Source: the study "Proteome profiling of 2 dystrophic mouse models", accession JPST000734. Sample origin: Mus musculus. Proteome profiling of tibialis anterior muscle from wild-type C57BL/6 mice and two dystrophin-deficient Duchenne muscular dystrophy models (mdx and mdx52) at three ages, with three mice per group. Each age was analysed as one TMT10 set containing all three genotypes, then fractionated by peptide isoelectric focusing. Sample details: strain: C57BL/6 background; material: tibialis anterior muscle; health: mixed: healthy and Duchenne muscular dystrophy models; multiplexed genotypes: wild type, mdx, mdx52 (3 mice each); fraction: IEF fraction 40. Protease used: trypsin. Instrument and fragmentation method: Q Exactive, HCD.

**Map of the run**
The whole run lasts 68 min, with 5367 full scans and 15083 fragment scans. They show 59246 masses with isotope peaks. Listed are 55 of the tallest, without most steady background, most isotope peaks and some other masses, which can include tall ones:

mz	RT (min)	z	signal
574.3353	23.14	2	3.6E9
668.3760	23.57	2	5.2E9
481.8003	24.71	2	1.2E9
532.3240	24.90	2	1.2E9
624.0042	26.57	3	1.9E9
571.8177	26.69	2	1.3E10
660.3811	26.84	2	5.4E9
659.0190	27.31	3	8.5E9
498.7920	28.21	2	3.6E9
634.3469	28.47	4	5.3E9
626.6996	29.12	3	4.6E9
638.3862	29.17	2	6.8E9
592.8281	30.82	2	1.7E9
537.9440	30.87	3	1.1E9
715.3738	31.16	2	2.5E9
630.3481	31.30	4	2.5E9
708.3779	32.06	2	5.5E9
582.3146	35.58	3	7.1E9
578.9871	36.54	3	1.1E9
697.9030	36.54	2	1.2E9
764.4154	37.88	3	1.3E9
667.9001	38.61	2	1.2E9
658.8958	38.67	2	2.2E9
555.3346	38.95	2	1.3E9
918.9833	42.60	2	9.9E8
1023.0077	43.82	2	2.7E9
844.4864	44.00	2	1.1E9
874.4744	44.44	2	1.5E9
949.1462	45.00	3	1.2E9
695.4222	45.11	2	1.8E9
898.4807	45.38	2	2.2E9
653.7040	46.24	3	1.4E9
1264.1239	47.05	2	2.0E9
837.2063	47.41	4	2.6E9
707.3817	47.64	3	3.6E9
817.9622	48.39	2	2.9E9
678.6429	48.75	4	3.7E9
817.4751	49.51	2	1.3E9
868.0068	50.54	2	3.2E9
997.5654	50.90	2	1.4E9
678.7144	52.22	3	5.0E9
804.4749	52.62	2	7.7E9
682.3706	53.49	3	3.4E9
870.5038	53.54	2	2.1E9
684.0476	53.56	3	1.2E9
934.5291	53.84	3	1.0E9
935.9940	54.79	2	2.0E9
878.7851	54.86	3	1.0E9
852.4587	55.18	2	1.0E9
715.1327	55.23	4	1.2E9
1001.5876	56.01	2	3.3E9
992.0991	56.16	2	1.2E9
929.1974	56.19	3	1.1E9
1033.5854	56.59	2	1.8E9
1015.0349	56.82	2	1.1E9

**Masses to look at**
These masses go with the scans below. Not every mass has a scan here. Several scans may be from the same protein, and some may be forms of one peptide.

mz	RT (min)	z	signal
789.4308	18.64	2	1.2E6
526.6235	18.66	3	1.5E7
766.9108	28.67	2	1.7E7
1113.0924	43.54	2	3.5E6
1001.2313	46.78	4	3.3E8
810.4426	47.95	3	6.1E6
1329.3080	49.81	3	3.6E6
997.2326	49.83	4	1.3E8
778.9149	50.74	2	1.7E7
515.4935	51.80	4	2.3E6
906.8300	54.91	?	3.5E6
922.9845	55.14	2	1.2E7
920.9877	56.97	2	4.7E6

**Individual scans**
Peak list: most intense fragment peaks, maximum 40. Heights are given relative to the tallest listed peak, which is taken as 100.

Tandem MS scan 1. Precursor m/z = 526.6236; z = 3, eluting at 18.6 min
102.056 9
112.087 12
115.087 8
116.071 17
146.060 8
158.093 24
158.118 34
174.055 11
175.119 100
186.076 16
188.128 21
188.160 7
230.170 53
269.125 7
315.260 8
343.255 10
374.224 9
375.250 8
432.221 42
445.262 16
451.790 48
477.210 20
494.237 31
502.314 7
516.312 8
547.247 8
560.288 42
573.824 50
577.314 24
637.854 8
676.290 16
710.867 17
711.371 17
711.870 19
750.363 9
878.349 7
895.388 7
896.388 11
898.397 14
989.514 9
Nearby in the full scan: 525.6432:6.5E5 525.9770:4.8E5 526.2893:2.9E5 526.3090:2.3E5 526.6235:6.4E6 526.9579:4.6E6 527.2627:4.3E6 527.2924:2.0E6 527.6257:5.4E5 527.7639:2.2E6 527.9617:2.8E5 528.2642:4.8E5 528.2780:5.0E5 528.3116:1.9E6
Peptide matches:
1. (+229.16)-LK(+229.16)SDEDQER - 0.99
Peak identities:
102.056 9 imm(E)
112.087 12 imm(R-17)
115.087 8 ?
116.071 17 ?
146.060 8 ?
158.093 24 y1-17
158.118 34 ?
174.055 11 ?
175.119 100 y1
186.076 16 ?
188.128 21 ?
188.160 7 ?
230.170 53 tag ion
269.125 7 ?
315.260 8 a1
343.255 10 b1
374.224 9 ?
375.250 8 ?
432.221 42 y3
445.262 16 ?
451.790 48 b4^2
477.210 20 ?
494.237 31 ?
502.314 7 ?
516.312 8 b5^2
547.247 8 y4
560.288 42 ?
573.824 50 b6^2
577.314 24 ?
637.854 8 b7^2
676.290 16 y5
710.867 17 ?
711.371 17 ?
711.870 19 ?
750.363 9 ?
878.349 7 y7
895.388 7 ?
896.388 11 ?
898.397 14 ?
989.514 9 ?

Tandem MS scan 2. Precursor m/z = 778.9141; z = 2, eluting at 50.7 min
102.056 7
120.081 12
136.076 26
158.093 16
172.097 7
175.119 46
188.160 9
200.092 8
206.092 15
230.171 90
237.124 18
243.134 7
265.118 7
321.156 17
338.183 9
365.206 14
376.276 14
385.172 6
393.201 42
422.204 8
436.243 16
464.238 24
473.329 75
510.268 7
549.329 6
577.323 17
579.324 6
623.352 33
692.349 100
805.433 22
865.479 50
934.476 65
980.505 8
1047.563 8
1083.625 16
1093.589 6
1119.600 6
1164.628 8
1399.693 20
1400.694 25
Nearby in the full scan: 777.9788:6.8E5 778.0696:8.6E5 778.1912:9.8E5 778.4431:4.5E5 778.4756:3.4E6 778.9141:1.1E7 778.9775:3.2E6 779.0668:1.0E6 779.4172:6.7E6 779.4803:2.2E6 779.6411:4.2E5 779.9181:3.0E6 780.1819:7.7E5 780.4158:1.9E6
Peptide matches:
1. (+229.16)-M(+31.99)ALDIEIATYR - 0.90
Peak identities:
102.056 7 imm(E)
120.081 12 ?
136.076 26 imm(Y)
158.093 16 y1-17
172.097 7 ?
175.119 46 y1
188.160 9 ?
200.092 8 ?
206.092 15 ?
230.171 90 tag ion
237.124 18 int(TY-28)
243.134 7 int(IE)
265.118 7 int(TY)
321.156 17 y2-17
338.183 9 y2
365.206 14 a1
376.276 14 ?
385.172 6 ?
393.201 42 b1
422.204 8 y3-17
436.243 16 a2
464.238 24 b2
473.329 75 ?
510.268 7 y4
549.329 6 a3
577.323 17 b3
579.324 6 ?
623.352 33 y5
692.349 100 b4
805.433 22 b5
865.479 50 y7
934.476 65 b6
980.505 8 y8
1047.563 8 b7
1083.625 16 ?
1093.589 6 y9
1119.600 6 ?
1164.628 8 y10
1399.693 20 ?
1400.694 25 ?

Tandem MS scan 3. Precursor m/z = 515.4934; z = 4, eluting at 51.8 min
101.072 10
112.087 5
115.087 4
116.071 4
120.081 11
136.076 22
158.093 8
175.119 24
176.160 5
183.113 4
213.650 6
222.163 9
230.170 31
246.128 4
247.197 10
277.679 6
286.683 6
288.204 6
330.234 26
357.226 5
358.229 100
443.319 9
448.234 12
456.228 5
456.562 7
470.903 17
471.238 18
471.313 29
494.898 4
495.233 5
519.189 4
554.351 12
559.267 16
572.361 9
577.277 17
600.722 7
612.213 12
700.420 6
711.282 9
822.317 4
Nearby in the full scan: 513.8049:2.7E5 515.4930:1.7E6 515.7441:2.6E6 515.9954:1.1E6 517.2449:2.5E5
Peptide matches:
1. (+229.16)-QITQVYGFYDEC(+57.02)LR with a calcium ion in place of two protons (+37.947 Da); the site is not settled - 0.90
Peak identities:
101.072 10 imm(Q)
112.087 5 imm(R-17)
115.087 4 ?
116.071 4 ?
120.081 11 imm(F)
136.076 22 imm(Y)
158.093 8 y1-17
175.119 24 y1
176.160 5 ?
183.113 4 ?
213.650 6 ?
222.163 9 ?
230.170 31 tag ion
246.128 4 ?
247.197 10 ?
277.679 6 ?
286.683 6 ?
288.204 6 y2
330.234 26 a1
357.226 5 ?
358.229 100 b1
443.319 9 a2
448.234 12 y3
456.228 5 ?
456.562 7 ?
470.903 17 ?
471.238 18 ?
471.313 29 b2
494.898 4 ?
495.233 5 ?
519.189 4 ?
554.351 12 b3-18
559.267 16 y4-18
572.361 9 b3
577.277 17 y4
600.722 7 ?
612.213 12 ?
700.420 6 b4
711.282 9 ?
822.317 4 ?

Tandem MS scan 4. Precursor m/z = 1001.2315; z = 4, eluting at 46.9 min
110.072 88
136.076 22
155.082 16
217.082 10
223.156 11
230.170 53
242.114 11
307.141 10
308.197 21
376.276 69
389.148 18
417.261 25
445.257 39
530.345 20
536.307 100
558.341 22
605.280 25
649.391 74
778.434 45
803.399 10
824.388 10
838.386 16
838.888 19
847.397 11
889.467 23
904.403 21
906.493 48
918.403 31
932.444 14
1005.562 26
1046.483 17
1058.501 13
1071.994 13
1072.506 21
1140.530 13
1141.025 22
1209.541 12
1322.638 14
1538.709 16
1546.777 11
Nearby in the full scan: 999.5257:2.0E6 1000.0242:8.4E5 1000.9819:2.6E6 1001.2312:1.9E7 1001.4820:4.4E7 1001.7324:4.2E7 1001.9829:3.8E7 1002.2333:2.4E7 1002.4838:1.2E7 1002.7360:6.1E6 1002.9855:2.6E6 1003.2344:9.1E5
Peptide matches:
1. (+229.16)-ESEK(+100.02)ENYLSEHC(+57.02)PPLHIP(+15.99)GSMSEVQELC(+57.02)K(+229.16) - 0.55
2. (+229.16)-ESEK(+100.02)ENYLSEHC(+57.02)PPLHIPGSM(+15.99)SEVQELC(+57.02)K(+229.16) - 0.30
Peak identities for the leading candidate:
110.072 88 imm(H)
136.076 22 imm(Y)
155.082 16 ?
217.082 10 int(SE)
223.156 11 ?
230.170 53 tag ion
242.114 11 ?
307.141 10 ?
308.197 21 int(PPL)
376.276 69 y1
389.148 18 int(P(+15.99)GSM)
417.261 25 ?
445.257 39 int(PPLH)
530.345 20 ?
536.307 100 y2
558.341 22 int(PPLHI)
605.280 25 b7^2
649.391 74 y3
778.434 45 y4
803.399 10 b4
824.388 10 ?
838.386 16 b11^2
838.888 19 b11^2 M+1
847.397 11 ?
889.467 23 y5-17
904.403 21 ?
906.493 48 y5
918.403 31 b12^2
932.444 14 b5
1005.562 26 y6
1046.483 17 b6
1058.501 13 ?
1071.994 13 b15^2
1072.506 21 ?
1140.530 13 b16^2
1141.025 22 b16^2 M+1
1209.541 12 b7
1322.638 14 b8
1538.709 16 b10
1546.777 11 ?

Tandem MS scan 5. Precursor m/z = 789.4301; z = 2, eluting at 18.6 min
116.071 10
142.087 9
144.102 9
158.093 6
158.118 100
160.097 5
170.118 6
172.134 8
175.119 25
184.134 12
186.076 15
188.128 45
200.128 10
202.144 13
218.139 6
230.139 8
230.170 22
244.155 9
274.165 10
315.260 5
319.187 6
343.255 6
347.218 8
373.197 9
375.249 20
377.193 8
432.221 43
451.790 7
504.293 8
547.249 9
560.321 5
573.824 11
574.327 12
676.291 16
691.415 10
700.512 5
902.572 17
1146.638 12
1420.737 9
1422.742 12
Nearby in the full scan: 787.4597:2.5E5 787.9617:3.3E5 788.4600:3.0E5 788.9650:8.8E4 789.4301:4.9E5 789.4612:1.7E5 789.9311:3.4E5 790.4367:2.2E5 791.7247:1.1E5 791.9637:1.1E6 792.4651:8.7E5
The same neutral mass as scan 1, at another charge and at about the same time. The peaks in common include that scan's b1, b4^2, b6^2, y1, y3, y4 and y5.
Peptide matches:
1. (+229.16)-LK(+229.16)SDEDQER - 0.99
Peak identities:
116.071 10 ?
142.087 9 ?
144.102 9 ?
158.093 6 y1-17
158.118 100 ?
160.097 5 ?
170.118 6 ?
172.134 8 ?
175.119 25 y1
184.134 12 ?
186.076 15 ?
188.128 45 ?
200.128 10 ?
202.144 13 ?
218.139 6 ?
230.139 8 ?
230.170 22 tag ion
244.155 9 ?
274.165 10 ?
315.260 5 a1
319.187 6 ?
343.255 6 b1
347.218 8 ?
373.197 9 ?
375.249 20 ?
377.193 8 ?
432.221 43 y3
451.790 7 b4^2
504.293 8 ?
547.249 9 y4
560.321 5 ?
573.824 11 b6^2
574.327 12 b6^2 M+1
676.291 16 y5
691.415 10 ?
700.512 5 b2
902.572 17 b4
1146.638 12 b6
1420.737 9 ?
1422.742 12 ?

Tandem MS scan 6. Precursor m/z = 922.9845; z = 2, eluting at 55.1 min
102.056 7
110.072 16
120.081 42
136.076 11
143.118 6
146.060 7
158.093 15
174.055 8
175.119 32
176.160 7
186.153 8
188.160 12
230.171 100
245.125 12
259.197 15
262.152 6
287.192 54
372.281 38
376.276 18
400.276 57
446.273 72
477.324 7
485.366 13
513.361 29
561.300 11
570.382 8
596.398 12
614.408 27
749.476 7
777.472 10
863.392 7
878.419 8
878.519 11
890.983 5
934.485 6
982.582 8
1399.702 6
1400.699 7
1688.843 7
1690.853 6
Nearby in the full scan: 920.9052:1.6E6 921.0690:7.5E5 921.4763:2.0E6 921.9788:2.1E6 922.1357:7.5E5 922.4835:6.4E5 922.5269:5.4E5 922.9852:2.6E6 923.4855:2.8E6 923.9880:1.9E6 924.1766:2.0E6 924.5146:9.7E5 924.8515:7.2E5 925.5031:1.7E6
Peptide matches:
1. (+229.16)-GLLTYTSW(+3.99)EDALSR - 0.85
Peak identities:
102.056 7 imm(E)
110.072 16 ?
120.081 42 ?
136.076 11 imm(Y)
143.118 6 ?
146.060 7 ?
158.093 15 y1-17
174.055 8 ?
175.119 32 y1
176.160 7 ?
186.153 8 ?
188.160 12 ?
230.171 100 tag ion
245.125 12 y2-17
259.197 15 a1
262.152 6 y2
287.192 54 b1
372.281 38 a2
376.276 18 ?
400.276 57 b2
446.273 72 y4
477.324 7 ?
485.366 13 a3
513.361 29 b3
561.300 11 y5
570.382 8 ?
596.398 12 b4-18
614.408 27 b4
749.476 7 a5
777.472 10 b5
863.392 7 y7-17
878.419 8 ?
878.519 11 b6
890.983 5 ?
934.485 6 ?
982.582 8 ?
1399.702 6 b10
1400.699 7 b10 M+1
1688.843 7 ?
1690.853 6 ?

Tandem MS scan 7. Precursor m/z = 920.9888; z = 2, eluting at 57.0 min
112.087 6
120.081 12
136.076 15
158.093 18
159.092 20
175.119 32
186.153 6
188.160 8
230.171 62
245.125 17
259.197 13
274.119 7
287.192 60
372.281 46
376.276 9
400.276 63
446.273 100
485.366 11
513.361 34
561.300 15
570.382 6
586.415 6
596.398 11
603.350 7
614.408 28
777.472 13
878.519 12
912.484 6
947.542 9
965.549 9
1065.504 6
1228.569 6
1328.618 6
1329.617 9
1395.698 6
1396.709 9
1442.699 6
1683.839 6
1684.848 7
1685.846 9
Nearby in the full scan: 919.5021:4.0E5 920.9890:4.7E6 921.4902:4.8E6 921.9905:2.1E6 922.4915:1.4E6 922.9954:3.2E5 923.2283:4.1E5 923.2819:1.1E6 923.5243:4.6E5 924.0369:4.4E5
Compared with scan 6, the neutral mass is about 3.99 Da lighter. The peaks in common include that scan's b2, b3, b4, b5, b6, y1, y4 and y5. Moved by the same mass: scan 6's b10 to 1395.698.
Peptide matches:
1. (+229.16)-GLLTYTSWEDALSR - 0.99
Peak identities:
112.087 6 imm(R-17)
120.081 12 ?
136.076 15 imm(Y)
158.093 18 y1-17
159.092 20 imm(W)
175.119 32 y1
186.153 6 ?
188.160 8 ?
230.171 62 tag ion
245.125 17 y2-17
259.197 13 a1
274.119 7 int(SW)
287.192 60 b1
372.281 46 a2
376.276 9 ?
400.276 63 b2
446.273 100 y4
485.366 11 a3
513.361 34 b3
561.300 15 y5
570.382 6 ?
586.415 6 a4
596.398 11 b4-18
603.350 7 ?
614.408 28 b4
777.472 13 b5
878.519 12 b6
912.484 6 ?
947.542 9 b7-18
965.549 9 b7
1065.504 6 ?
1228.569 6 ?
1328.618 6 y11
1329.617 9 y11 M+1
1395.698 6 b10
1396.709 9 b10 M+1
1442.699 6 ?
1683.839 6 ?
1684.848 7 ?
1685.846 9 ?

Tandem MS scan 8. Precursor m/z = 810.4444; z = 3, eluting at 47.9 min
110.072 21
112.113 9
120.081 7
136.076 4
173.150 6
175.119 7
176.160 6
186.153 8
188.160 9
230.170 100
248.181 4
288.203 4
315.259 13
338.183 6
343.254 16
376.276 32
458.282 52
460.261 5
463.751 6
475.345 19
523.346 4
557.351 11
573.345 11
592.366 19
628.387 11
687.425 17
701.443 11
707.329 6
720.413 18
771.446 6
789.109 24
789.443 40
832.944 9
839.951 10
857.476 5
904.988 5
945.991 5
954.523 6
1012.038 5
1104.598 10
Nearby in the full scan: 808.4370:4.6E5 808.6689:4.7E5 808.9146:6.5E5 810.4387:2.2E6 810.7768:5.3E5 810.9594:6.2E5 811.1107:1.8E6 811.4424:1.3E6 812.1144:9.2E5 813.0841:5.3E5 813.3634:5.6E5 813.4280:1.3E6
Peptide matches:
1. (+229.16)-IDVAE(+14.02)E(+14.02)EK(+229.16)YDM(+15.99)EVK(+229.16) - 0.30
2. (+229.16)-IDVAE(+14.02)EE(+14.02)K(+229.16)YDM(+15.99)EVK(+229.16) - 0.25
3. (+229.16)-IDVAE(+14.02)EEK(+229.16)YDM(+15.99)E(+14.02)VK(+229.16) - 0.25
4. (+229.16)-IDVAE(+14.02)EEK(+229.16)YD(+14.02)M(+15.99)EVK(+229.16) - 0.05
Peak identities for the leading candidate:
110.072 21 ?
112.113 9 ?
120.081 7 ?
136.076 4 imm(Y)
173.150 6 ?
175.119 7 ?
176.160 6 ?
186.153 8 ?
188.160 9 ?
230.170 100 tag ion
248.181 4 ?
288.203 4 ?
315.259 13 a1
338.183 6 ?
343.254 16 b1
376.276 32 y1
458.282 52 b2
460.261 5 ?
463.751 6 ?
475.345 19 y2
523.346 4 ?
557.351 11 b3
573.345 11 ?
592.366 19 ?
628.387 11 b4
687.425 17 y4-64
701.443 11 ?
707.329 6 ?
720.413 18 ?
771.446 6 b5
789.109 24 prec-64^3
789.443 40 prec-64^3 M+1
832.944 9 ?
839.951 10 b10^2
857.476 5 ?
904.988 5 ?
945.991 5 ?
954.523 6 ?
1012.038 5 ?
1104.598 10 ?

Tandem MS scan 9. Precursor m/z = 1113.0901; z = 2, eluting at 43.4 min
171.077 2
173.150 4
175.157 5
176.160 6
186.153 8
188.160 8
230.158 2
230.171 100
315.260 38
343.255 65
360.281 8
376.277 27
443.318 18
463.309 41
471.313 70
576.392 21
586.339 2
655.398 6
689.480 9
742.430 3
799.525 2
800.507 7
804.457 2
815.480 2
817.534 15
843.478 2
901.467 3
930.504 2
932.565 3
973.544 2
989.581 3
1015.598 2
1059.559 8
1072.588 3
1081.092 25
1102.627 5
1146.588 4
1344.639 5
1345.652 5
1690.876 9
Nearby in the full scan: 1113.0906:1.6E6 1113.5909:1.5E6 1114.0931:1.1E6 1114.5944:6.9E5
Peptide matches:
1. (+229.16)-LQPSSTSESM(+15.99)DQLLSK(+229.16) - 0.99
Peak identities:
171.077 2 ?
173.150 4 ?
175.157 5 ?
176.160 6 ?
186.153 8 ?
188.160 8 ?
230.158 2 ?
230.171 100 tag ion
315.260 38 a1
343.255 65 b1
360.281 8 ?
376.277 27 y1
443.318 18 a2
463.309 41 y2
471.313 70 b2
576.392 21 y3
586.339 2 ?
655.398 6 b4
689.480 9 y4
742.430 3 b5
799.525 2 y5-18
800.507 7 y5-17
804.457 2 ?
815.480 2 a6
817.534 15 y5
843.478 2 b6
901.467 3 ?
930.504 2 b7
932.565 3 y6
973.544 2 ?
989.581 3 ?
1015.598 2 y7-64
1059.559 8 b8
1072.588 3 ?
1081.092 25 prec-64^2
1102.627 5 y8-64
1146.588 4 b9
1344.639 5 ?
1345.652 5 ?
1690.876 9 y14-64

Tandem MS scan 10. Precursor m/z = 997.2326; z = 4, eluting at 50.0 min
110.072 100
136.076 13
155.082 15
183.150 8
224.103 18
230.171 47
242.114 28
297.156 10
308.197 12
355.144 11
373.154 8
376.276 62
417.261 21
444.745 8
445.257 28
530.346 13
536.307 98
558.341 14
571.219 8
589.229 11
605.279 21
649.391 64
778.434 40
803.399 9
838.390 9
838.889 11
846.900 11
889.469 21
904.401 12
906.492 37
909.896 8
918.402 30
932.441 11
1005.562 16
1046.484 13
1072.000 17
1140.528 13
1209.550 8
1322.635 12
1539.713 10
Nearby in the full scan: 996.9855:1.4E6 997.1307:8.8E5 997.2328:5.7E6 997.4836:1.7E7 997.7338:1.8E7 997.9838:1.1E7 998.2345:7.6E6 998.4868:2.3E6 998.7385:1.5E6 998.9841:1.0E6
Peptide matches:
1. (+229.16)-ESEK(+100.02)ENYLSEHC(+57.02)PPLHIPGSMSEVQELC(+57.02)K(+229.16) - 0.85
Peak identities:
110.072 100 imm(H)
136.076 13 imm(Y)
155.082 15 int(PG)
183.150 8 ?
224.103 18 int(PGS-18)
230.171 47 tag ion
242.114 28 int(PGS)
297.156 10 ?
308.197 12 int(PPL)
355.144 11 int(C(+57.02)PP)
373.154 8 int(PGSM)
376.276 62 y1
417.261 21 ?
444.745 8 y5-18^2
445.257 28 int(PPLH)
530.346 13 ?
536.307 98 y2
558.341 14 int(PPLHI)
571.219 8 ?
589.229 11 int(PGSMSE)
605.279 21 b7^2
649.391 64 y3
778.434 40 y4
803.399 9 b4
838.390 9 b11^2
838.889 11 b11^2 M+1
846.900 11 ?
889.469 21 y5-17
904.401 12 ?
906.492 37 y5
909.896 8 b12-17^2
918.402 30 b12^2
932.441 11 b5
1005.562 16 y6
1046.484 13 b6
1072.000 17 b15^2
1140.528 13 b16^2
1209.550 8 b7
1322.635 12 b8
1539.713 10 ?

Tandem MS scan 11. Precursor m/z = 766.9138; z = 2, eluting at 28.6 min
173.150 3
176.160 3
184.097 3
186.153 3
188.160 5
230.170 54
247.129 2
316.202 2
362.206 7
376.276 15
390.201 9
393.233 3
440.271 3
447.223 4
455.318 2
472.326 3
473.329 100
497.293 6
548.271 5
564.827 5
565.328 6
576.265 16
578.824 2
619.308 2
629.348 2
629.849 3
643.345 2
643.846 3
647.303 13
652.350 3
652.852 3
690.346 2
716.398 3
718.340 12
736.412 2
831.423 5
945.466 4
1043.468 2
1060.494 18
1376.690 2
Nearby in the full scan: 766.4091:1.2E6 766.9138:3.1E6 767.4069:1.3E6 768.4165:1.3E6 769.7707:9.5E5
Peptide matches:
1. (+229.16)-C(+57.02)GEAALNDPK(+229.16) - 0.99
Peak identities:
173.150 3 ?
176.160 3 ?
184.097 3 ?
186.153 3 ?
188.160 5 ?
230.170 54 tag ion
247.129 2 ?
316.202 2 ?
362.206 7 a1
376.276 15 y1
390.201 9 b1
393.233 3 ?
440.271 3 ?
447.223 4 b2
455.318 2 y2-18
472.326 3 ?
473.329 100 y2
497.293 6 ?
548.271 5 a3
564.827 5 ?
565.328 6 ?
576.265 16 b3
578.824 2 ?
619.308 2 a4
629.348 2 ?
629.849 3 ?
643.345 2 ?
643.846 3 ?
647.303 13 b4
652.350 3 ?
652.852 3 ?
690.346 2 a5
716.398 3 ?
718.340 12 b5
736.412 2 ?
831.423 5 b6
945.466 4 b7
1043.468 2 b8-17
1060.494 18 b8
1376.690 2 ?

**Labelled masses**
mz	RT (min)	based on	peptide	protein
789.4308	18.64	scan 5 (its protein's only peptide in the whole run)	(+229.16)-LK(+229.16)SDEDQER	Fkbp10 (rests on one peptide)
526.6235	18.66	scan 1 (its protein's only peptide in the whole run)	(+229.16)-LK(+229.16)SDEDQER	Fkbp10 (rests on one peptide)
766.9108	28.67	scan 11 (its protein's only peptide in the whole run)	(+229.16)-C(+57.02)GEAALNDPK(+229.16)	Cul1 (rests on one peptide)
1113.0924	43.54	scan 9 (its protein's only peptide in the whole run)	(+229.16)-LQPSSTSESM(+15.99)DQLLSK(+229.16)	Atxn2 (rests on one peptide)
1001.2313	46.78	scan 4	(+229.16)-ESEK(+100.02)ENYLSEHC(+57.02)PPLHIP(+15.99)GSMSEVQELC(+57.02)K(+229.16) (site uncertain)	Tnni2
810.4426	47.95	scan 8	(+229.16)-IDVAE(+14.02)E(+14.02)EK(+229.16)YDM(+15.99)EVK(+229.16) (site uncertain)	Tnni2
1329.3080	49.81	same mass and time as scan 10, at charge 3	(+229.16)-ESEK(+100.02)ENYLSEHC(+57.02)PPLHIPGSMSEVQELC(+57.02)K(+229.16)	Tnni2
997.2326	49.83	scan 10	(+229.16)-ESEK(+100.02)ENYLSEHC(+57.02)PPLHIPGSMSEVQELC(+57.02)K(+229.16)	Tnni2
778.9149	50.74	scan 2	(+229.16)-M(+31.99)ALDIEIATYR	Vim (or a close relative)
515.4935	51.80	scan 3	(+229.16)-QITQVYGFYDEC(+57.02)LR and a calcium ion in place of two protons (+37.947 Da), position not fixed by the fragments	Ppp2ca (or a close relative)
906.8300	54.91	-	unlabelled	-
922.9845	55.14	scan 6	(+229.16)-GLLTYTSW(+3.99)EDALSR	Ndufs1
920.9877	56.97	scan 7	(+229.16)-GLLTYTSWEDALSR	Ndufs1

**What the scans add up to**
- Scans 4, 8 and 10: 2 peptides of Troponin I, fast skeletal muscle (Tnni2, P13412). These scans cover residues 38-66 and 72-85 of its 182 residues.